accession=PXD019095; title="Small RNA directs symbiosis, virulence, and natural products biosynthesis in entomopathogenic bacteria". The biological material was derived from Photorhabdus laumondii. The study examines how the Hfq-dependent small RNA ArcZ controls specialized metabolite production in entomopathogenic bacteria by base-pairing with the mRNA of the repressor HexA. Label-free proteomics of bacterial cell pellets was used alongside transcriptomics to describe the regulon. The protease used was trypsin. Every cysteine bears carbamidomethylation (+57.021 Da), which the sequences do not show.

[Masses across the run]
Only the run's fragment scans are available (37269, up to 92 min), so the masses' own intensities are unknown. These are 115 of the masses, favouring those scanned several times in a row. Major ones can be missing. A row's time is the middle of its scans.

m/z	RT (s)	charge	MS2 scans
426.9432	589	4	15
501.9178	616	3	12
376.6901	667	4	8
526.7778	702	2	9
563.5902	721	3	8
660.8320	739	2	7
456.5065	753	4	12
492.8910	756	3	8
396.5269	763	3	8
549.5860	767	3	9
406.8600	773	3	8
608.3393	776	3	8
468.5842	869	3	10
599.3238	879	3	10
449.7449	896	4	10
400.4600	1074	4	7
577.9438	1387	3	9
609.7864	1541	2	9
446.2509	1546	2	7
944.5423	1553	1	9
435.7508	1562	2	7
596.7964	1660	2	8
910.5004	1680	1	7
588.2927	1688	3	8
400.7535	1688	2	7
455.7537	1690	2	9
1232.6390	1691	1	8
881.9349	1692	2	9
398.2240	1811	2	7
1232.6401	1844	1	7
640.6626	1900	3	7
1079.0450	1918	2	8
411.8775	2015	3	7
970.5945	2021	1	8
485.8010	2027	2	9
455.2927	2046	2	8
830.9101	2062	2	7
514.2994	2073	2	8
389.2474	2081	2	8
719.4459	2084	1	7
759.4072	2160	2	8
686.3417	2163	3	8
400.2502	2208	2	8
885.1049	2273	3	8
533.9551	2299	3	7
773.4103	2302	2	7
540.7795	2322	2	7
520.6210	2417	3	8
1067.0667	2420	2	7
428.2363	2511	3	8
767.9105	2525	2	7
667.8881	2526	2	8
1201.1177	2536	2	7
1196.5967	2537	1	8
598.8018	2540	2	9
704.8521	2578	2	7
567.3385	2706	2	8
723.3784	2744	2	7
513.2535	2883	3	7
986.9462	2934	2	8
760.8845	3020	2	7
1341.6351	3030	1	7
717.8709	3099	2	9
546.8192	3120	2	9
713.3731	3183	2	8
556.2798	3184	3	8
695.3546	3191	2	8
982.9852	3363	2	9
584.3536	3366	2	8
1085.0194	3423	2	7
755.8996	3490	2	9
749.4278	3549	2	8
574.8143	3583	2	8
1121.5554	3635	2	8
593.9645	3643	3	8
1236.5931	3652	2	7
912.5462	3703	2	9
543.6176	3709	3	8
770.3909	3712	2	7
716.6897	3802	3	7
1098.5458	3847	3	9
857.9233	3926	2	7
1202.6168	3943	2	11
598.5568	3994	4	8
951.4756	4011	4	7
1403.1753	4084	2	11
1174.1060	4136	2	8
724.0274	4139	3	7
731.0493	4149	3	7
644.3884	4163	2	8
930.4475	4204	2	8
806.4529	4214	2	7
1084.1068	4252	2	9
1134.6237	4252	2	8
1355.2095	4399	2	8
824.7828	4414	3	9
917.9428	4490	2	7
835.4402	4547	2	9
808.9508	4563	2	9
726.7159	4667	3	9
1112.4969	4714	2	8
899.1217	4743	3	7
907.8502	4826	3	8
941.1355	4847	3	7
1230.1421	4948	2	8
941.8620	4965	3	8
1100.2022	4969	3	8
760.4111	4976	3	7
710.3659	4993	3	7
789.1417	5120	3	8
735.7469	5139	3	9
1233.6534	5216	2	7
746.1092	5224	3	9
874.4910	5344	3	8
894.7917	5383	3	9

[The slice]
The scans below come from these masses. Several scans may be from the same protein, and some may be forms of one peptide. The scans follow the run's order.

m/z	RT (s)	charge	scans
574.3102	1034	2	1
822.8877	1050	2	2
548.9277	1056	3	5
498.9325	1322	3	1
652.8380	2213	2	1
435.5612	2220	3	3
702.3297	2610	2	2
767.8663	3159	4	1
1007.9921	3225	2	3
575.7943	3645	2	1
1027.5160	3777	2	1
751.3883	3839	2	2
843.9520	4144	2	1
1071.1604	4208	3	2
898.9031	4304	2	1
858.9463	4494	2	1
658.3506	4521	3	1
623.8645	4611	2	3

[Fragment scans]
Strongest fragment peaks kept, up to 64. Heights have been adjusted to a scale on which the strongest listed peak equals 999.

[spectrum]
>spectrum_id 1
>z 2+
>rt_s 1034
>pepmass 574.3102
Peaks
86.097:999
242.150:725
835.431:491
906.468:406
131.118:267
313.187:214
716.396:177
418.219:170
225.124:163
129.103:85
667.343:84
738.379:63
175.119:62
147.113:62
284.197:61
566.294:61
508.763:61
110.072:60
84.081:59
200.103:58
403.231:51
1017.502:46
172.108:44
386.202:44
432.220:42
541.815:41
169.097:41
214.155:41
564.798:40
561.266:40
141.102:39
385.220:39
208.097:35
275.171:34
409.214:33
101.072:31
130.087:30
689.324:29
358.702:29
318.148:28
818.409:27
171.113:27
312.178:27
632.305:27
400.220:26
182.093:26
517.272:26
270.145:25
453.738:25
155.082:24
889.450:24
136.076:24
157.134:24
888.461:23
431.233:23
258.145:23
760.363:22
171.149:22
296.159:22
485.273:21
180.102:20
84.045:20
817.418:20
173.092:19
What each peak is: 147.113 y1 | 275.171 y2 | 403.231 y3 | 566.294 y4 | 667.343 y5 | 738.379 y6 | 835.431 y7 | 418.219 y7^2 | 906.468 y8 | 453.738 y8^2 | 242.150 b2 | 313.187 b3 | 129.103 y1-H2O | 130.087 y1-NH3 | 258.145 y2-NH3 | 385.220 y3-H2O | 386.202 y3-NH3 | 817.418 y7-H2O | 818.409 y7-NH3 | 409.214 y7-H2O^2 | 888.461 y8-H2O | 889.450 y8-NH3 | 1017.502 y9-NH3 | 508.763 y9-H2O^2 | 225.124 b2-NH3 | 296.159 b3-NH3 | 214.155 a2 | 141.102 int. AP-CO | 155.082 int. AT-H2O | 169.097 int. AP | 172.108 int. QA-CO | 173.092 int. AT | 200.103 int. QA | 270.145 int. PAT | 561.266 int. PATYQ | 689.324 int. PATYQQ | 84.045 imm Q-NH3 | 84.081 imm K-NH3 | 86.097 imm L/I | 101.072 imm Q | 136.076 imm Y
Suggested sequence: IQAPATYQQK, 0.99
Protein: Phosphoglucomutase (GPY51_02885, A0A6L9JIB7)

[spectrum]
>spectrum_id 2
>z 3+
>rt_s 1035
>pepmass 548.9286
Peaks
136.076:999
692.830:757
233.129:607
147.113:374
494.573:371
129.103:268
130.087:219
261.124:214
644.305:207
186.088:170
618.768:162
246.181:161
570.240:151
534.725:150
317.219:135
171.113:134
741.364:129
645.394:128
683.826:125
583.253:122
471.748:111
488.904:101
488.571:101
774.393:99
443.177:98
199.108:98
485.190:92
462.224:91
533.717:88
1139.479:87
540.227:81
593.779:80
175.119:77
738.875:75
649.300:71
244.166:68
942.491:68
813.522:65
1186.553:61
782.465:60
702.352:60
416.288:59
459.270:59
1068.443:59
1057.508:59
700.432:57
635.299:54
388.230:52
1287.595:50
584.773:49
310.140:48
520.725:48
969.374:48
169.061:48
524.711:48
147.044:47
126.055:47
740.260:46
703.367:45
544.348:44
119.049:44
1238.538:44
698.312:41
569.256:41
What each peak is: 147.113 y1 | 246.181 y2 | 317.219 y3 | 416.288 y4 | 544.348 y5 | 645.394 y6 | 942.491 y8 | 471.748 y8^2 | 1057.508 y9 | 1186.553 y10 | 593.779 y10^2 | 1287.595 y11 | 644.305 y11^2 | 692.830 y12^2 | 462.224 y12^3 | 741.364 y13^2 | 494.573 y13^3 | 261.124 b2 | 129.103 y1-H2O | 130.087 y1-NH3 | 584.773 y10-H2O^2 | 635.299 y11-H2O^2 | 683.826 y12-H2O^2 | 233.129 a2 | 171.113 int. VA | 199.108 int. PT | 443.177 int. PTED | 540.227 int. PPTED | 740.260 int. PTEDCH | 136.076 imm Y
Suggested sequence: YPPTEDCHTQVAVK, 0.99
Protein: Ribonucleoside hydrolase (rihB, A0A6L9JLJ7)

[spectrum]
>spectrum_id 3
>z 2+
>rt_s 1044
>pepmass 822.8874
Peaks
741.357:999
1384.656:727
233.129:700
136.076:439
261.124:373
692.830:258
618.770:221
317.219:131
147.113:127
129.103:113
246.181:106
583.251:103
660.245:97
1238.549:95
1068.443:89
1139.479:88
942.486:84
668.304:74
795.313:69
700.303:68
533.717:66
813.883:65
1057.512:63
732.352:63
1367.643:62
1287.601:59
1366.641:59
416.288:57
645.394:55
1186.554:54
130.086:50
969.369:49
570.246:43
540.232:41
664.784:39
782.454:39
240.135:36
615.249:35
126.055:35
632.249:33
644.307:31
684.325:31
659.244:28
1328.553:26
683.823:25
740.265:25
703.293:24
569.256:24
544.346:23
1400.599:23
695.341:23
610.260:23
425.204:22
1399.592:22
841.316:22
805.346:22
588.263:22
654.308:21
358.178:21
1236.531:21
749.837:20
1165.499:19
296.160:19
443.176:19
Same neutral mass as scan 2, at another charge and at about the same time. The peaks in common include that scan's y6, y8, y9, y10, y11, y11^2, y12^2 and y13^2.
What each peak is: 147.113 y1 | 246.181 y2 | 317.219 y3 | 416.288 y4 | 544.346 y5 | 645.394 y6 | 782.454 y7 | 942.486 y8 | 1057.512 y9 | 1186.554 y10 | 1287.601 y11 | 644.307 y11^2 | 1384.656 y12 | 692.830 y12^2 | 741.357 y13^2 | 261.124 b2 | 358.178 b3 | 588.263 b5 | 703.293 b6 | 615.249 b10^2 | 1328.553 b11 | 664.784 b11^2 | 1399.592 b12 | 700.303 b12^2 | 749.837 b13^2 | 129.103 y1-H2O | 130.086 y1-NH3 | 1366.641 y12-H2O | 683.823 y12-H2O^2 | 732.352 y13-H2O^2 | 233.129 a2 | 813.883 p-H2O^2 | 296.160 int. PPT | 425.204 int. PPTE | 443.176 int. PTED | 540.232 int. PPTED | 740.265 int. PTEDCH | 136.076 imm Y | 684.325 y12-H2O^2 M+1 | 1367.643 y12-H2O M+1 | 1400.599 b12 M+1
Suggested sequence: YPPTEDCHTQVAVK, 0.99
Protein: Ribonucleoside hydrolase (rihB, A0A6L9JLJ7)

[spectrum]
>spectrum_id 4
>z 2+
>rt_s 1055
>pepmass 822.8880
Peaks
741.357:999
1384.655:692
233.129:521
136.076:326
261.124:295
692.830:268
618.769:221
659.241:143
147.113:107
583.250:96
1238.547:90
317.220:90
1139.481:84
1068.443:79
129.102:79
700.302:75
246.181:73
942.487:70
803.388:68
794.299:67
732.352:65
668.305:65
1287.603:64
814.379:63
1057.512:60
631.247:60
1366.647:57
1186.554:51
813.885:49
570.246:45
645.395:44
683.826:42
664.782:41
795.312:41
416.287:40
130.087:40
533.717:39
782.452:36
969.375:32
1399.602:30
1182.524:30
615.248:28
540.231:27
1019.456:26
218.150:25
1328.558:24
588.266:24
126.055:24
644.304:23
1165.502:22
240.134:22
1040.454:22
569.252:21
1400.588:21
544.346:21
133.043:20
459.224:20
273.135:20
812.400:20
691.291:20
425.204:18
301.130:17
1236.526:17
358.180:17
The same precursor as scan 3 and at about the same time. The peaks in common include that scan's y8, y9, y10, y11, y11^2, y12, y12^2 and y13^2.
What each peak is: 147.113 y1 | 246.181 y2 | 317.220 y3 | 416.287 y4 | 544.346 y5 | 645.395 y6 | 782.452 y7 | 942.487 y8 | 1057.512 y9 | 1186.554 y10 | 1287.603 y11 | 644.304 y11^2 | 1384.655 y12 | 692.830 y12^2 | 741.357 y13^2 | 261.124 b2 | 358.180 b3 | 459.224 b4 | 588.266 b5 | 615.248 b10^2 | 1328.558 b11 | 664.782 b11^2 | 1399.602 b12 | 700.302 b12^2 | 129.102 y1-H2O | 130.087 y1-NH3 | 1366.647 y12-H2O | 683.826 y12-H2O^2 | 732.352 y13-H2O^2 | 691.291 b12-H2O^2 | 233.129 a2 | 813.885 p-H2O^2 | 814.379 p-NH3^2 | 425.204 int. PPTE | 540.231 int. PPTED | 133.043 imm C(cam) | 136.076 imm Y | 1400.588 b12 M+1
Suggested sequence: YPPTEDCHTQVAVK, 0.99
Protein: Ribonucleoside hydrolase (rihB, A0A6L9JLJ7)

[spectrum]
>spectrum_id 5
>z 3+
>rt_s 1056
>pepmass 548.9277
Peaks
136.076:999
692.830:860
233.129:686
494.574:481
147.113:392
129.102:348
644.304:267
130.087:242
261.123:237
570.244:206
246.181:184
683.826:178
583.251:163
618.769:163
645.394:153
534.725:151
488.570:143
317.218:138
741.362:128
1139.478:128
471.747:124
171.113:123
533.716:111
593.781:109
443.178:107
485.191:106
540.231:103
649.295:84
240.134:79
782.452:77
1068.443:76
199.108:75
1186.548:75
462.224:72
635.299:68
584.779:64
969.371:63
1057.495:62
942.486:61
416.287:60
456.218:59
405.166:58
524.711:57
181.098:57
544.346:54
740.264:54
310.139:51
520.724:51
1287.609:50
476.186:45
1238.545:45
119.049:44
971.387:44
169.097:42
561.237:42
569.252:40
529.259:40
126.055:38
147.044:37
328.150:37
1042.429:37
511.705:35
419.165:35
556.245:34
The same neutral mass as scan 4, in a different charge state and at about the same time. Shared peaks include that scan's y6, y7, y8, y10, y11, y11^2, y12^2 and y13^2.
What each peak is: 147.113 y1 | 246.181 y2 | 317.218 y3 | 416.287 y4 | 544.346 y5 | 645.394 y6 | 782.452 y7 | 942.486 y8 | 471.747 y8^2 | 529.259 y9^2 | 1186.548 y10 | 593.781 y10^2 | 1287.609 y11 | 644.304 y11^2 | 692.830 y12^2 | 462.224 y12^3 | 741.362 y13^2 | 494.574 y13^3 | 261.123 b2 | 129.102 y1-H2O | 130.087 y1-NH3 | 584.779 y10-H2O^2 | 635.299 y11-H2O^2 | 683.826 y12-H2O^2 | 233.129 a2 | 171.113 int. VA | 181.098 int. PT-H2O | 199.108 int. PT | 310.139 int. PTE-H2O | 328.150 int. PTE | 443.178 int. PTED | 540.231 int. PPTED | 740.264 int. PTEDCH | 136.076 imm Y
Suggested sequence: YPPTEDCHTQVAVK, 0.99
Protein: Ribonucleoside hydrolase (rihB, A0A6L9JLJ7)

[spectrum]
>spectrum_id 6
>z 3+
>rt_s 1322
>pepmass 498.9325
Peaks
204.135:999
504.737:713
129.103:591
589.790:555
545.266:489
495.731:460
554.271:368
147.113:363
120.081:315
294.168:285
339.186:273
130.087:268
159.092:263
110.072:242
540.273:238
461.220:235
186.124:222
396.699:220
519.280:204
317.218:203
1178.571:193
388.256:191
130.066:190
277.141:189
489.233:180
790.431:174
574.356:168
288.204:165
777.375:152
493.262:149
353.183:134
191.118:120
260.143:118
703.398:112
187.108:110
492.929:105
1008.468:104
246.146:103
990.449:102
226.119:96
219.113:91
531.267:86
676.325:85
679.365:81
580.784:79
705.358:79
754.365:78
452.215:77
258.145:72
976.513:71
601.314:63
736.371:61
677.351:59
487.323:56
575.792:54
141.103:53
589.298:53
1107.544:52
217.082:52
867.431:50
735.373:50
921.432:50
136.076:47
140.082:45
What each peak is: 147.113 y1 | 204.135 y2 | 317.218 y3 | 388.256 y4 | 487.323 y5 | 574.356 y6 | 703.398 y7 | 790.431 y8 | 976.513 y9 | 601.314 y11^2 | 679.365 y12^2 | 294.168 b2 | 519.280 b4 | 260.143 b4^2 | 705.358 b5 | 353.183 b5^2 | 396.699 b6^2 | 921.432 b7 | 461.220 b7^2 | 1008.468 b8 | 504.737 b8^2 | 1107.544 b9 | 554.271 b9^2 | 1178.571 b10 | 589.790 b10^2 | 129.103 y1-H2O | 130.087 y1-NH3 | 186.124 y2-H2O | 187.108 y2-NH3 | 277.141 b2-NH3 | 452.215 b7-H2O^2 | 990.449 b8-H2O | 495.731 b8-H2O^2 | 545.266 b9-H2O^2 | 580.784 b10-H2O^2 | 492.929 p-H2O^3 | 493.262 p-NH3^3 | 217.082 int. SE | 226.119 int. PQ | 258.145 int. SVA | 110.072 imm H | 159.092 imm W
Suggested sequence: HRPQWSESVAIGK, 0.99
Protein: Phosphoglucomutase (GPY51_02885, A0A6L9JIB7)

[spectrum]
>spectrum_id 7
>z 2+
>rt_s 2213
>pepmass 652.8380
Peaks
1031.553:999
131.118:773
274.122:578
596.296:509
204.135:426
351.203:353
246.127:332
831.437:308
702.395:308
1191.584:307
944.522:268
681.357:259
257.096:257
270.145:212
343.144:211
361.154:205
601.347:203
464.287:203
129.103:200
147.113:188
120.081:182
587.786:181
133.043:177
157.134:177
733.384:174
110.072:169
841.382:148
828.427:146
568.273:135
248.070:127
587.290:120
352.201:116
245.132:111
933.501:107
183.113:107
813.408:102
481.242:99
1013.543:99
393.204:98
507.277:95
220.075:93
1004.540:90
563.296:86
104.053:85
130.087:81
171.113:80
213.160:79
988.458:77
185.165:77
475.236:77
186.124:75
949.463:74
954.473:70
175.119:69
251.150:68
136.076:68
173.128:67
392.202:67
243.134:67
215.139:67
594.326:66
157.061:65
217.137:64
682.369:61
What each peak is: 147.113 y1 | 204.135 y2 | 351.203 y3 | 464.287 y4 | 601.347 y5 | 702.395 y6 | 831.437 y7 | 944.522 y8 | 1031.553 y9 | 1191.584 y10 | 596.296 y10^2 | 274.122 b2 | 361.154 b3 | 841.382 b7 | 954.473 b8 | 129.103 y1-H2O | 130.087 y1-NH3 | 186.124 y2-H2O | 1013.543 y9-H2O | 507.277 y9-H2O^2 | 587.290 y10-H2O^2 | 587.786 y10-NH3^2 | 343.144 b3-H2O | 246.127 a2 | 215.139 int. LE-CO | 220.075 int. CS-CO | 243.134 int. LE | 248.070 int. CS | 251.150 int. HL | 352.201 int. THL | 481.242 int. LETH | 110.072 imm H | 120.081 imm F | 133.043 imm C(cam)
Suggested sequence: ICSLETHLFGK, 0.85; or ICSLETHIFGK, 0.15
Protein: PAS domain-containing protein (GPY51_04715, A0A6L9JH92)

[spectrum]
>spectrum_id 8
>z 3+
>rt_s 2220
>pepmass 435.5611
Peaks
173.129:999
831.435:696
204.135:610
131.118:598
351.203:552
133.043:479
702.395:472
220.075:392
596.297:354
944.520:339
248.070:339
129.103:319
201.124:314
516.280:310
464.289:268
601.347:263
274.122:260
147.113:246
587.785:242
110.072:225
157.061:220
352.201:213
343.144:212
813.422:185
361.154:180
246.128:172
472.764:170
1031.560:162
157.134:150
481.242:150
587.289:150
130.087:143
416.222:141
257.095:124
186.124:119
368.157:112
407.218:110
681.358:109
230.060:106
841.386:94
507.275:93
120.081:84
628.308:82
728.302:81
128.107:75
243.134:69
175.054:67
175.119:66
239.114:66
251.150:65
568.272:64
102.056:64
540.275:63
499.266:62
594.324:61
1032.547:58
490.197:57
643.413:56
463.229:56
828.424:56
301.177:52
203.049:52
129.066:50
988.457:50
Same neutral mass as scan 7, at another charge and at about the same time. The peaks in common include that scan's y3, y4, y5, y6, y7, y8, y9 and y10^2.
What each peak is: 147.113 y1 | 204.135 y2 | 351.203 y3 | 464.289 y4 | 601.347 y5 | 301.177 y5^2 | 702.395 y6 | 831.435 y7 | 416.222 y7^2 | 944.520 y8 | 472.764 y8^2 | 1031.560 y9 | 516.280 y9^2 | 596.297 y10^2 | 274.122 b2 | 361.154 b3 | 841.386 b7 | 129.103 y1-H2O | 130.087 y1-NH3 | 186.124 y2-H2O | 813.422 y7-H2O | 407.218 y7-H2O^2 | 507.275 y9-H2O^2 | 587.289 y10-H2O^2 | 587.785 y10-NH3^2 | 343.144 b3-H2O | 246.128 a2 | 173.129 int. SL-CO | 201.124 int. SL | 220.075 int. CS-CO | 230.060 int. CS-H2O | 239.114 int. TH | 243.134 int. LE | 248.070 int. CS | 251.150 int. HL | 352.201 int. THL | 368.157 int. ETH | 481.242 int. LETH | 490.197 int. CSLE | 499.266 int. THLF | 102.056 imm E | 110.072 imm H | 120.081 imm F | 133.043 imm C(cam) | 1032.547 y9 M+1
Suggested sequence: ICSLETHLFGK, 0.85; or ICSLETHIFGK, 0.15
Protein: PAS domain-containing protein (GPY51_04715, A0A6L9JH92)

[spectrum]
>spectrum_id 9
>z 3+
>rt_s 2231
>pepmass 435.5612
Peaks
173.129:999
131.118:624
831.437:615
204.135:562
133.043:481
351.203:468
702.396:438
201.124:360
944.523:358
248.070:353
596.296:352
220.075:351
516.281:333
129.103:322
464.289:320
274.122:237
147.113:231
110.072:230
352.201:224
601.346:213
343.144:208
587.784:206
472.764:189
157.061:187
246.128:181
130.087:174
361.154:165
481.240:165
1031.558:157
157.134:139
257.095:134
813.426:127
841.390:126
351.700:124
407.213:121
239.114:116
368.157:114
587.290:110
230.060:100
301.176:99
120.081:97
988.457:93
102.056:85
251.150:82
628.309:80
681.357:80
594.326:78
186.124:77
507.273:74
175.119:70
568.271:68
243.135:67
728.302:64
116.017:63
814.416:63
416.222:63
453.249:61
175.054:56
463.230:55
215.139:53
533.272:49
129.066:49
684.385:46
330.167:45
The same precursor as scan 8 and at about the same time. Recurring here: scan 8's y6, y7, y7^2, y8, y8^2, y9, y9^2 and y10^2.
What each peak is: 147.113 y1 | 204.135 y2 | 351.203 y3 | 464.289 y4 | 601.346 y5 | 301.176 y5^2 | 702.396 y6 | 351.700 y6^2 | 831.437 y7 | 416.222 y7^2 | 944.523 y8 | 472.764 y8^2 | 1031.558 y9 | 516.281 y9^2 | 596.296 y10^2 | 274.122 b2 | 361.154 b3 | 841.390 b7 | 129.103 y1-H2O | 130.087 y1-NH3 | 186.124 y2-H2O | 684.385 y6-H2O | 813.426 y7-H2O | 814.416 y7-NH3 | 407.213 y7-H2O^2 | 507.273 y9-H2O^2 | 587.290 y10-H2O^2 | 587.784 y10-NH3^2 | 343.144 b3-H2O | 246.128 a2 | 173.129 int. SL-CO | 201.124 int. SL | 215.139 int. LE-CO | 220.075 int. CS-CO | 230.060 int. CS-H2O | 239.114 int. TH | 243.135 int. LE | 248.070 int. CS | 251.150 int. HL | 330.167 int. SLE | 352.201 int. THL | 368.157 int. ETH | 481.240 int. LETH | 102.056 imm E | 110.072 imm H | 120.081 imm F | 133.043 imm C(cam)
Suggested sequence: ICSLETHLFGK, 0.85; or ICSLETHIFGK, 0.15
Protein: PAS domain-containing protein (GPY51_04715, A0A6L9JH92)

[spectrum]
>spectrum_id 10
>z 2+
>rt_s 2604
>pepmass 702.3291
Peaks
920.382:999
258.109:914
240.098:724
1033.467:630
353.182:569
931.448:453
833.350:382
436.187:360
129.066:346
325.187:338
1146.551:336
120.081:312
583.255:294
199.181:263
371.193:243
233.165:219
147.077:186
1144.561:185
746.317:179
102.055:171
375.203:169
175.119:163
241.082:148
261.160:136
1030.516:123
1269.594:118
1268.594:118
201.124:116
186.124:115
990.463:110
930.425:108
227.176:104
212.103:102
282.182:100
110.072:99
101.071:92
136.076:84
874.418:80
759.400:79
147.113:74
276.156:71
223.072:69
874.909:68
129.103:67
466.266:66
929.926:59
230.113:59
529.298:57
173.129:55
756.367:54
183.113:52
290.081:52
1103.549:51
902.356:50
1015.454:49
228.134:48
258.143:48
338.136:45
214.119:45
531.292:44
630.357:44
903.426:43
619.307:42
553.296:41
What each peak is: 147.113 y1 | 276.156 y2 | 436.187 y3 | 583.255 y4 | 746.317 y5 | 833.350 y6 | 920.382 y7 | 1033.467 y8 | 1146.551 y9 | 258.109 b2 | 371.193 b3 | 129.103 y1-H2O | 258.143 y2-H2O | 1015.454 y8-H2O | 240.098 b2-H2O | 241.082 b2-NH3 | 353.182 b3-H2O | 466.266 b4-H2O | 553.296 b5-H2O | 102.055 a1 | 230.113 a2 | 173.129 int. LS-CO | 183.113 int. LS-H2O | 199.181 int. IL-CO | 201.124 int. LS | 227.176 int. IL | 290.081 int. CE | 338.136 int. SSY | 101.071 imm Q | 120.081 imm F | 136.076 imm Y
Suggested sequence: EQILSSYFCEK, 0.99
Protein: PAS domain-containing protein (GPY51_04715, A0A6L9JH92)

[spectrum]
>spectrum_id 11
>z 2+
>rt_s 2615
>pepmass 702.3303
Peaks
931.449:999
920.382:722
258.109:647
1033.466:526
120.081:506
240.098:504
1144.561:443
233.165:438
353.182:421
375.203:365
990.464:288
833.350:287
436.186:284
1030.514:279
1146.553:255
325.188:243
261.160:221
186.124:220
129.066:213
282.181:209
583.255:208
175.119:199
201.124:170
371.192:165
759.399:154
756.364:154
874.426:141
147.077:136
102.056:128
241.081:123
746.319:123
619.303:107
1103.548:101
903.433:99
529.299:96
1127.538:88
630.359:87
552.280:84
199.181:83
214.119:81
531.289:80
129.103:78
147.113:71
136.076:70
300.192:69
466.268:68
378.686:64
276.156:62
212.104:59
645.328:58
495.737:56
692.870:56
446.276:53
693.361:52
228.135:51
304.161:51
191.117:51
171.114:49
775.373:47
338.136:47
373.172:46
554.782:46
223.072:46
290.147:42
Same precursor as scan 10 and at about the same time. Recurring here: scan 10's y2, y3, y4, y5, y6, y7, y8 and y9.
What each peak is: 147.113 y1 | 276.156 y2 | 436.186 y3 | 583.255 y4 | 746.319 y5 | 833.350 y6 | 920.382 y7 | 1033.466 y8 | 1146.553 y9 | 258.109 b2 | 371.192 b3 | 129.103 y1-H2O | 240.098 b2-H2O | 241.081 b2-NH3 | 353.182 b3-H2O | 466.268 b4-H2O | 102.056 a1 | 201.124 int. LS | 338.136 int. SSY | 120.081 imm F | 136.076 imm Y
Suggested sequence: EQILSSYFCEK, 0.99
Protein: PAS domain-containing protein (GPY51_04715, A0A6L9JH92)

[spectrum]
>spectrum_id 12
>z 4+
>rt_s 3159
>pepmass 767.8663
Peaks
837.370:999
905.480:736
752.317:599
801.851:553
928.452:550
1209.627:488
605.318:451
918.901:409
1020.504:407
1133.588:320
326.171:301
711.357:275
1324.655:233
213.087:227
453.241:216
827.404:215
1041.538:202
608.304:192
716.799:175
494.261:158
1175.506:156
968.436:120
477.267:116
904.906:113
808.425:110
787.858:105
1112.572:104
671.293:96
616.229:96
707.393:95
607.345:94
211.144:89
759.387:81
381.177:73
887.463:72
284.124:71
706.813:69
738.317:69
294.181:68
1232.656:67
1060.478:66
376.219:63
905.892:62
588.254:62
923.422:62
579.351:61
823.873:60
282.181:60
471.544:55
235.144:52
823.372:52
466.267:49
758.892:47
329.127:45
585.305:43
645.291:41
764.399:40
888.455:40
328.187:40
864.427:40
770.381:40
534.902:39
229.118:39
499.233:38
What each peak is: 376.219 y3 | 477.267 y4 | 608.304 y5 | 808.425 y7 | 905.480 y8 | 453.241 y8^2 | 1020.504 y9 | 1133.588 y10 | 1232.656 y11 | 616.229 b5 | 923.422 b8 | 1060.478 b9 | 1175.506 b10 | 588.254 b10^2 | 716.799 b12^2 | 752.317 b13^2 | 801.851 b14^2 | 534.902 b14^3 | 837.370 b15^2 | 918.901 b16^2 | 968.436 b17^2 | 887.463 y8-H2O | 888.455 y8-NH3 | 211.144 int. PI | 213.087 int. DP | 229.118 int. ID | 326.171 int. IDP | 328.187 int. VID | 329.127 int. PCA | 499.233 int. PCAVA
Suggested sequence: HGFNCPPIHDPCAVAYVIDPTVMTTQK, 0.99
Protein: Ribonucleoside hydrolase (rihB, A0A6L9JLJ7)

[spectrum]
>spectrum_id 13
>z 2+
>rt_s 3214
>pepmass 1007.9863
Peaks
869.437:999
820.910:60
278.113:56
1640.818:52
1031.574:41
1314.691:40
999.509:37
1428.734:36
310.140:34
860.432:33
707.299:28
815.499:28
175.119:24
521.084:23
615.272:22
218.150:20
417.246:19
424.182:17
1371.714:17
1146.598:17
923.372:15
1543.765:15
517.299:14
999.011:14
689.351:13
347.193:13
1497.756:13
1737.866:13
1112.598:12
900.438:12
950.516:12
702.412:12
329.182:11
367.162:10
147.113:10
What each peak is: 175.119 y1 | 417.246 y3 | 702.412 y6 | 815.499 y7 | 1031.574 y9 | 1146.598 y10 | 1314.691 y12 | 1371.714 y13 | 1428.734 y14 | 1543.765 y15 | 1640.818 y16 | 820.910 y16^2 | 1737.866 y17 | 869.437 y17^2 | 278.113 b2 | 860.432 y17-H2O^2 | 310.140 int. PPD | 367.162 int. PPDG | 424.182 int. NPPD
Suggested sequence: YNPPDGGPADTDLTAIIER, 0.99
Protein: Phosphoglucomutase (GPY51_02885, A0A6L9JIB7)
Further peaks fit a co-eluting peptide: DRVEDATLVLNVGDAVEAK (2+), giving 147.113 y1 | 218.150 y2 | 347.193 y3 | 517.299 y5 | 615.272 b5 | 689.351 y7 | 900.438 b8 | 999.509 b9 | 1112.598 b10 | 1497.756 b14

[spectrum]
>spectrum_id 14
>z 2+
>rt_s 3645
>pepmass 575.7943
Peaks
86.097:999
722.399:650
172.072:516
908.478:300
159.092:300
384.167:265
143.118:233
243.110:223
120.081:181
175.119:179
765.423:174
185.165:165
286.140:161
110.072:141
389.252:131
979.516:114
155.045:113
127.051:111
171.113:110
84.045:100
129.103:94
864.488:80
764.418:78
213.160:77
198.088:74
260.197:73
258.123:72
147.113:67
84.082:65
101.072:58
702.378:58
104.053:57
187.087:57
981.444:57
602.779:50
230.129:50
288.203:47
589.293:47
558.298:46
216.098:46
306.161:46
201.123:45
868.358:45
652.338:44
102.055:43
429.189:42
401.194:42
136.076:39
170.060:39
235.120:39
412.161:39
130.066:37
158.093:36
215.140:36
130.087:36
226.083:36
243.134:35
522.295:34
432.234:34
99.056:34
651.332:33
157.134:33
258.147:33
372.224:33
What each peak is: 175.119 y1 | 288.203 y2 | 389.252 y3 | 722.399 y5 | 908.478 y6 | 979.516 y7 | 172.072 b2 | 243.110 b3 | 429.189 b4 | 158.093 y1-NH3 | 372.224 y3-NH3 | 558.298 y4-NH3 | 155.045 b2-NH3 | 226.083 b3-NH3 | 412.161 b4-NH3 | 401.194 a4 | 215.140 int. TI | 230.129 int. AW-CO | 258.123 int. AW | 86.097 imm L/I | 120.081 imm F | 159.092 imm W
Suggested sequence: GNAWFWTIR, 0.99
Protein: GNAT family N-acetyltransferase (GPY51_00805, A0A6L9JEW1)
Further peaks fit a co-eluting peptide: GDLVLEFDLK (2+), giving 147.113 y1 | 260.197 y2 | 286.140 b3 | 522.295 y4 | 651.332 y5 | 764.418 y6

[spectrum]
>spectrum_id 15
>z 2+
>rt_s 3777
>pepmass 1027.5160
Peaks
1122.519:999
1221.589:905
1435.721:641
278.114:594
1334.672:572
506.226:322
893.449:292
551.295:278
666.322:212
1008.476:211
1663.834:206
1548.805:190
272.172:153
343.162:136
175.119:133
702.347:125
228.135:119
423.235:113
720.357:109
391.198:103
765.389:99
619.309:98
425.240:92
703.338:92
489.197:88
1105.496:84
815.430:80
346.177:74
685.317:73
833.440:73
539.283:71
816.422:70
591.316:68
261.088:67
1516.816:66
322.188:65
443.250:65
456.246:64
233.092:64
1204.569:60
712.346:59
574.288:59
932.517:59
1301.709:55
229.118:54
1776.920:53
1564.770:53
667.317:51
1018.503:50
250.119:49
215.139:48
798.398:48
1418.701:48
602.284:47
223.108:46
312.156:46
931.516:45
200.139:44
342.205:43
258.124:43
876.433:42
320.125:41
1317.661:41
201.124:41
What each peak is: 175.119 y1 | 322.188 y2 | 423.235 y3 | 551.295 y4 | 666.322 y5 | 765.389 y6 | 893.449 y7 | 1008.476 y8 | 1122.519 y9 | 1221.589 y10 | 1334.672 y11 | 1435.721 y12 | 1548.805 y13 | 1663.834 y14 | 1776.920 y15 | 278.114 b2 | 391.198 b3 | 506.226 b4 | 619.309 b5 | 720.357 b6 | 833.440 b7 | 932.517 b8 | 1105.496 y9-NH3 | 1204.569 y10-NH3 | 1418.701 y12-NH3 | 261.088 b2-NH3 | 489.197 b4-NH3 | 602.284 b5-NH3 | 702.347 b6-H2O | 815.430 b7-H2O | 816.422 b7-NH3 | 250.119 a2 | 591.316 a5 | 1018.503 p-H2O^2 | 200.139 int. NL-CO | 201.124 int. LD-CO | 215.139 int. LT | 228.135 int. NL | 229.118 int. LD | 342.205 int. LDL | 343.162 int. NLD | 443.250 int. LDLT | 456.246 int. NLDL | 667.317 y5 M+1 | 703.338 b6-H2O M+1
Suggested sequence: YNLDLTLVNDQVDQTFR, 0.99
Protein: Phosphoglucomutase (GPY51_02885, A0A6L9JIB7)

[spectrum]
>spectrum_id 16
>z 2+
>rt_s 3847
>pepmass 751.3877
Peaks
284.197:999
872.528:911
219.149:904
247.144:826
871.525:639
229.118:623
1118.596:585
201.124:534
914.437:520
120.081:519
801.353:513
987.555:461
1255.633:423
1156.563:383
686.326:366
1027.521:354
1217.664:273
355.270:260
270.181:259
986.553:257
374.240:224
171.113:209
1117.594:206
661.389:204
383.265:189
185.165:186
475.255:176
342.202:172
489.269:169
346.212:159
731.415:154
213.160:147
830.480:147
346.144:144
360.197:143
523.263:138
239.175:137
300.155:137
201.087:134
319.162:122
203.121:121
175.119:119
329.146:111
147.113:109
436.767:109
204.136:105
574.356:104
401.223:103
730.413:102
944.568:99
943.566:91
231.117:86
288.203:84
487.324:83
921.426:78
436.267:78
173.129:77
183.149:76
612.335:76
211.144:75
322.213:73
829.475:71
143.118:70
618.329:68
What each peak is: 175.119 y1 | 360.197 y3 | 523.263 y4 | 686.326 y5 | 801.353 y6 | 914.437 y7 | 1027.521 y8 | 1156.563 y9 | 1255.633 y10 | 247.144 b2 | 346.212 b3 | 475.255 b4 | 219.149 a2 | 342.202 int. VEL | 120.081 imm F
Suggested sequence: FVVELLDYYGQR, 0.99
Protein: Ribonucleoside hydrolase (rihB, A0A6L9JLJ7)
Further peaks fit a co-eluting peptide: LGIVMDPISSINIK (2+), giving 147.113 y1 | 171.113 b2 | 284.197 b3 | 374.240 y3 | 383.265 b4 | 487.324 y4 | 574.356 y5 | 661.389 y6 | 871.525 y8 | 986.553 y9 | 1117.594 y10

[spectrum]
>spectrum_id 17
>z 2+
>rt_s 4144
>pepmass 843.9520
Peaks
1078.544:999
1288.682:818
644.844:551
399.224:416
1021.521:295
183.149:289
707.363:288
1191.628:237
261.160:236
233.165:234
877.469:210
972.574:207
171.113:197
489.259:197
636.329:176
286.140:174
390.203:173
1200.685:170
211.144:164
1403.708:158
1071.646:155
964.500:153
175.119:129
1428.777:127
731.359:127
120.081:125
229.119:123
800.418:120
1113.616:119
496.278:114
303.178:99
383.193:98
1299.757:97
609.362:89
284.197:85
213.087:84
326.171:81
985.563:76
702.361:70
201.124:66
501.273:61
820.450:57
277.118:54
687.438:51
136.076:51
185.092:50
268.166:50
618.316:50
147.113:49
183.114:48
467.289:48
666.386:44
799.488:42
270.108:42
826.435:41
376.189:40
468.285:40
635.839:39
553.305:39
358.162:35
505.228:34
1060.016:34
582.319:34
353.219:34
What each peak is: 175.119 y1 | 303.178 y2 | 489.259 y3 | 636.329 y4 | 707.363 y5 | 820.450 y6 | 877.469 y7 | 964.500 y8 | 1021.521 y9 | 1078.544 y10 | 1191.628 y11 | 1288.682 y12 | 644.844 y12^2 | 1403.708 y13 | 702.361 y13^2 | 171.113 b2 | 284.197 b3 | 399.224 b4 | 496.278 b5 | 609.362 b6 | 666.386 b7 | 618.316 y4-H2O | 635.839 y12-H2O^2 | 468.285 a5 | 183.149 int. PL-CO | 185.092 int. DP-CO | 201.124 int. ID-CO | 211.144 int. PL | 213.087 int. DP | 229.119 int. ID | 268.166 int. PLG | 286.140 int. GID | 326.171 int. IDP | 383.193 int. GIDP | 120.081 imm F
Suggested sequence: IGIDPLGGSGIAFWQR, 0.99
Protein: Phosphoglucomutase (GPY51_02885, A0A6L9JIB7)

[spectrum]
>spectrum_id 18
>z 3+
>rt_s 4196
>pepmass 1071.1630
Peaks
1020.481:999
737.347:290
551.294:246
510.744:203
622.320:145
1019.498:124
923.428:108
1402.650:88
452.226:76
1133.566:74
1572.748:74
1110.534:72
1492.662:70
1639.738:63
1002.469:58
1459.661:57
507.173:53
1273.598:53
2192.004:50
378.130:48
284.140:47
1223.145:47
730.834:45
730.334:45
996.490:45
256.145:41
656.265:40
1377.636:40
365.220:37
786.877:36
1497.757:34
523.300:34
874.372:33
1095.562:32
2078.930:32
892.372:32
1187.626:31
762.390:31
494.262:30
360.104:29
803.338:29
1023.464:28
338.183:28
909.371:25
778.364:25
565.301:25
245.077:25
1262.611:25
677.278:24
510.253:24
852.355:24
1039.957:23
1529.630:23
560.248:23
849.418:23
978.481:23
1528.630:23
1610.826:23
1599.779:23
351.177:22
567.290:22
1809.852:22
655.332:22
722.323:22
What each peak is: 365.220 y3 | 494.262 y4 | 565.301 y5 | 622.320 y6 | 737.347 y7 | 923.428 y8 | 1020.481 y9 | 510.744 y9^2 | 1133.566 y10 | 567.290 y10^2 | 1262.611 y11 | 1377.636 y12 | 1492.662 y13 | 1639.738 y14 | 1809.852 y16 | 338.183 b3 | 452.226 b4 | 551.294 b5 | 762.390 b7 | 849.418 b8 | 996.490 b9 | 1110.534 b10 | 1273.598 b11 | 1402.650 b12 | 1459.661 b13 | 730.334 b13^2 | 1572.748 b14 | 786.877 b14^2 | 2078.930 b18 | 1039.957 b18^2 | 2192.004 b19 | 1002.469 y9-H2O | 978.481 b9-H2O | 778.364 b14-NH3^2 | 523.300 a5 | 245.077 int. DE | 256.145 int. PW-CO | 284.140 int. PW | 351.177 int. HNV | 360.104 int. DDE | 378.130 int. FDD | 507.173 int. FDDE | 560.248 int. PNSFN | 656.265 int. PWN[Deamidated]GAE | 730.834 b13^2 M+1
Suggested sequence: SLHNVPNSFNYEGLFDDEIPWN[Deamidated]GAEFAK, 0.99
Protein: PAS domain-containing protein (GPY51_04715, A0A6L9JH92)

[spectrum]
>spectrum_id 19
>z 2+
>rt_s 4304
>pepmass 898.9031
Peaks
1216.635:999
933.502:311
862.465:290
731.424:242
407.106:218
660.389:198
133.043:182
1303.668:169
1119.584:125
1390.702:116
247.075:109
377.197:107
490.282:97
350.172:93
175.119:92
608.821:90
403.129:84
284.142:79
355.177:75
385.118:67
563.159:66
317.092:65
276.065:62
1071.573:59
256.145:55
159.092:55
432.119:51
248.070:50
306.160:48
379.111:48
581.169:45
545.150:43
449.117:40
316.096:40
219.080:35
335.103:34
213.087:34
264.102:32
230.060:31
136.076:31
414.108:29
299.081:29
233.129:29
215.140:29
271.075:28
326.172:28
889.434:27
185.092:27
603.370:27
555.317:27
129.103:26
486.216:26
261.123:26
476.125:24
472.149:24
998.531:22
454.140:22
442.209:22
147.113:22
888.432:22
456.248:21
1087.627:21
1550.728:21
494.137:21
What each peak is: 175.119 y1 | 306.160 y2 | 377.197 y3 | 490.282 y4 | 603.370 y5 | 660.389 y6 | 731.424 y7 | 862.465 y8 | 933.502 y9 | 1119.584 y10 | 1216.635 y11 | 608.821 y11^2 | 1303.668 y12 | 1390.702 y13 | 1550.728 y14 | 247.075 b2 | 407.106 b3 | 494.137 b4 | 581.169 b5 | 476.125 b4-H2O | 563.159 b5-H2O | 219.080 a2 | 379.111 a3 | 185.092 int. SP | 230.060 int. CS-H2O | 248.070 int. CS | 256.145 int. PW-CO | 276.065 int. DC | 284.142 int. PW | 317.092 int. CSS-H2O | 335.103 int. CSS | 355.177 int. PWA | 442.209 int. SPWA | 486.216 int. PWAM | 133.043 imm C(cam) | 159.092 imm W
Suggested sequence: MDCSSPWAMAGLLAMR, 0.99
Protein: Phosphoglucomutase (GPY51_02885, A0A6L9JIB7)

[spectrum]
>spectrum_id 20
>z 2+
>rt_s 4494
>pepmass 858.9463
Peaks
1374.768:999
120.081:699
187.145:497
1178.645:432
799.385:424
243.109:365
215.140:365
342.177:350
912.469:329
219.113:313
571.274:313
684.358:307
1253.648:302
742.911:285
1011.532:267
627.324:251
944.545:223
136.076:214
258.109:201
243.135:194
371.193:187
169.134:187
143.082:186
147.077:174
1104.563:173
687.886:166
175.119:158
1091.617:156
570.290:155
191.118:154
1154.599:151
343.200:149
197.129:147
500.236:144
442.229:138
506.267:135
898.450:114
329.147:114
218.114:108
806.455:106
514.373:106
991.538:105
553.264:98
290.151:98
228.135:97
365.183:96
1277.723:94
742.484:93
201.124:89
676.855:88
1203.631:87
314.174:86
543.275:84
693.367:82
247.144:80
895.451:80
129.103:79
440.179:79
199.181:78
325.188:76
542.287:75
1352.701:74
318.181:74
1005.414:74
What each peak is: 147.077 y2 | 218.114 y3 | 365.183 y4 | 243.135 b2 | 371.193 b3 | 500.236 b4 | 571.274 b5 | 684.358 b6 | 799.385 b7 | 912.469 b8 | 1011.532 b9 | 1253.648 b11 | 1352.701 b12 | 553.264 b5-H2O | 895.451 b8-NH3 | 215.140 a2 | 343.200 a3 | 543.275 a5 | 290.151 int. FAA | 314.174 int. EAL | 318.181 int. VFA | 329.147 int. QEA | 342.177 int. VNQ | 442.229 int. QEAL | 120.081 imm F
Suggested sequence: IEQEALDIVNQVFAAG, 0.99
Protein: Phosphoglucomutase (GPY51_02885, A0A6L9JIB7)
Further peaks fit a co-eluting peptide: TLQPVSFSDIDLLLR (2+), giving 175.119 y1 | 514.373 y4 | 742.484 y6 | 944.545 y8 | 1091.617 y9 | 1178.645 y10 | 1277.723 y11 | 1374.768 y12

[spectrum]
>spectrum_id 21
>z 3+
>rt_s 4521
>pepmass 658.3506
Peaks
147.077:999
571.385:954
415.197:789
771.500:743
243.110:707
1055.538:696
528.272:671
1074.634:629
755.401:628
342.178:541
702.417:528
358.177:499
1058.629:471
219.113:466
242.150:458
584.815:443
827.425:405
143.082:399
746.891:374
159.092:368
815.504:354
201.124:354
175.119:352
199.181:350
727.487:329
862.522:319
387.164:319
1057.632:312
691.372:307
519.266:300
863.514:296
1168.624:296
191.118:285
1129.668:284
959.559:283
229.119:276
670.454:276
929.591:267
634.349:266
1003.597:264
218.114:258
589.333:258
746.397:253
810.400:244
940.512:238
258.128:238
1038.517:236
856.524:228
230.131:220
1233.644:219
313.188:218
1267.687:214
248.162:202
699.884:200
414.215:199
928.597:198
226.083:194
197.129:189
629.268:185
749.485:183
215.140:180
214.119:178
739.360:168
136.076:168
Against scan 20, this peptide measures about 256.15 Da heavier. Recurring here: scan 20's y2 and y3. Moved by the same mass: that scan's b5 to 827.425 (b7 here), b6 to 940.512 (b8 here), b7 to 1055.538 (b9 here), b8 to 1168.624 (b10 here), b9 to 1267.687 (b11 here).
What each peak is: 147.077 y2 | 218.114 y3 | 827.425 b7 | 414.215 b7^2 | 940.512 b8 | 1055.538 b9 | 528.272 b9^2 | 1168.624 b10 | 584.815 b10^2 | 1267.687 b11 | 634.349 b11^2 | 691.372 b12^2 | 755.401 b13^2 | 739.360 b6-NH3 | 810.400 b7-NH3 | 1038.517 b9-NH3 | 519.266 b9-H2O^2 | 746.397 b13-H2O^2 | 746.891 b13-NH3^2 | 342.178 int. VNQ
Suggested sequence: QKIEQEALDIVNQVFAAG, 0.99
Protein: Phosphoglucomutase (GPY51_02885, A0A6L9JIB7)

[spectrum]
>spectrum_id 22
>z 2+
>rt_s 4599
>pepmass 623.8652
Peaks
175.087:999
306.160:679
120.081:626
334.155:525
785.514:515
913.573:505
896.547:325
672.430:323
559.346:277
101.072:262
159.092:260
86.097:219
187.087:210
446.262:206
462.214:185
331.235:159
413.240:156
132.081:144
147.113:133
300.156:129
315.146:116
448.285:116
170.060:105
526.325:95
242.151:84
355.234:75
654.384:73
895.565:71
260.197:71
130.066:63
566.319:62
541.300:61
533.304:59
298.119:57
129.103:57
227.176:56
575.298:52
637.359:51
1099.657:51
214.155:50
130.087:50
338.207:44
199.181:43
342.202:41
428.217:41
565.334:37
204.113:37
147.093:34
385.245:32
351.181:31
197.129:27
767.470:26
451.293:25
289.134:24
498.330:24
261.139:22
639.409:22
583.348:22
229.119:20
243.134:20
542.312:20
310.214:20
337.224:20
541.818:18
What each peak is: 147.113 y1 | 260.197 y2 | 331.235 y3 | 446.262 y4 | 559.346 y5 | 672.430 y6 | 785.514 y7 | 913.573 y8 | 1099.657 y9 | 334.155 b2 | 462.214 b3 | 575.298 b4 | 129.103 y1-H2O | 130.087 y1-NH3 | 895.565 y8-H2O | 896.547 y8-NH3 | 448.285 y8-H2O^2 | 541.818 y9-NH3^2 | 306.160 a2 | 199.181 int. LI-CO | 214.155 int. QL-CO | 227.176 int. LI | 229.119 int. ID | 242.151 int. QL | 300.156 int. IDA | 315.146 int. WQ | 342.202 int. IID | 355.234 int. QLI | 413.240 int. IIDA | 86.097 imm L/I | 101.072 imm Q | 120.081 imm F | 159.092 imm W | 542.312 y9-NH3^2 M+1
Suggested sequence: FWQLIIDALK, 0.99
Protein: Ribonucleoside hydrolase (rihB, A0A6L9JLJ7)

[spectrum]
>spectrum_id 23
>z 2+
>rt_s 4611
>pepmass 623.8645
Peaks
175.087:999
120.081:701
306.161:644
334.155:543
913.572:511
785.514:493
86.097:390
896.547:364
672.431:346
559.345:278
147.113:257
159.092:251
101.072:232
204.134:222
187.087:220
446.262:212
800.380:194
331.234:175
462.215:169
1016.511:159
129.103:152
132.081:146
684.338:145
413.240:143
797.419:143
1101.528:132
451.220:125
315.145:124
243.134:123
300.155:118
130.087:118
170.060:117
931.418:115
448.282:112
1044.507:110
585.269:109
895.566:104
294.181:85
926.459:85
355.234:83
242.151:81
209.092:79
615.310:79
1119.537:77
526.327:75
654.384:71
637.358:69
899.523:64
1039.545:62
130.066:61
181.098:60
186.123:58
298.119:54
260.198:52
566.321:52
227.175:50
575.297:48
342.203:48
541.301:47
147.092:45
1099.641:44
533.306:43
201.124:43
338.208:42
Same precursor as scan 22 and at about the same time. Shared peaks include scan 22's y1, y2, y3, y4, y5, y6, y7 and y8.
What each peak is: 147.113 y1 | 260.198 y2 | 331.234 y3 | 446.262 y4 | 559.345 y5 | 672.431 y6 | 785.514 y7 | 913.572 y8 | 334.155 b2 | 462.215 b3 | 575.297 b4 | 129.103 y1-H2O | 130.087 y1-NH3 | 895.566 y8-H2O | 896.547 y8-NH3 | 448.282 y8-H2O^2 | 306.161 a2 | 227.175 int. LI | 242.151 int. QL | 300.155 int. IDA | 315.145 int. WQ | 342.203 int. IID | 355.234 int. QLI | 413.240 int. IIDA | 86.097 imm L/I | 101.072 imm Q | 120.081 imm F | 159.092 imm W
Suggested sequence: FWQLIIDALK, 0.99
Protein: Ribonucleoside hydrolase (rihB, A0A6L9JLJ7)

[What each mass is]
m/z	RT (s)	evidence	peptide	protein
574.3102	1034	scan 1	IQAPATYQQK	Phosphoglucomutase (A0A6L9JIB7)
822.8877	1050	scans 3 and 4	YPPTEDCHTQVAVK	rihB
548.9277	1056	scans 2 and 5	YPPTEDCHTQVAVK	rihB
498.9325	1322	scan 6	HRPQWSESVAIGK	Phosphoglucomutase (A0A6L9JIB7)
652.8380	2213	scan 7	ICSLETHLFGK	PAS domain-containing protein (A0A6L9JH92)
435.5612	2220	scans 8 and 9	ICSLETHLFGK	PAS domain-containing protein (A0A6L9JH92)
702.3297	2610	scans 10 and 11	EQILSSYFCEK	PAS domain-containing protein (A0A6L9JH92)
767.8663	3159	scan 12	HGFNCPPIHDPCAVAYVIDPTVMTTQK	rihB
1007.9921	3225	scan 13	YNPPDGGPADTDLTAIIER	Phosphoglucomutase (A0A6L9JIB7)
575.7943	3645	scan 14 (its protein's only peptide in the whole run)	GNAWFWTIR	GNAT family N-acetyltransferase (A0A6L9JEW1) (rests on one peptide)
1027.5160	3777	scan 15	YNLDLTLVNDQVDQTFR	Phosphoglucomutase (A0A6L9JIB7)
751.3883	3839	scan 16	FVVELLDYYGQR	rihB
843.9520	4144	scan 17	IGIDPLGGSGIAFWQR	Phosphoglucomutase (A0A6L9JIB7)
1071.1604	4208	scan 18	SLHNVPNSFNYEGLFDDEIPWN[Deamidated]GAEFAK	PAS domain-containing protein (A0A6L9JH92)
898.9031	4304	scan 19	MDCSSPWAMAGLLAMR	Phosphoglucomutase (A0A6L9JIB7)
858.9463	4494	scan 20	IEQEALDIVNQVFAAG	Phosphoglucomutase (A0A6L9JIB7)
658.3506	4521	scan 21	QKIEQEALDIVNQVFAAG	Phosphoglucomutase (A0A6L9JIB7)
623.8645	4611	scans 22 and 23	FWQLIIDALK	rihB

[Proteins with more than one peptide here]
- Scans 1, 6, 13, 15, 17, 19, 20 and 21: 8 peptides of Phosphoglucomutase (GPY51_02885, A0A6L9JIB7). These scans cover residues 157-175, 231-246, 251-267, 279-294, 335-347, 448-457 and 529-546 of its 546 residues.
- Scans 2, 3, 4, 5, 12, 16, 22 and 23: 4 peptides of Ribonucleoside hydrolase (rihB, A0A6L9JLJ7). These scans cover residues 217-228, 233-259, 281-294 and 300-309 of its 316 residues.
- Scans 7, 8, 9, 10, 11 and 18: 3 peptides of PAS domain-containing protein (GPY51_04715, A0A6L9JH92). These scans cover residues 40-67 and 83-104 of its 226 residues.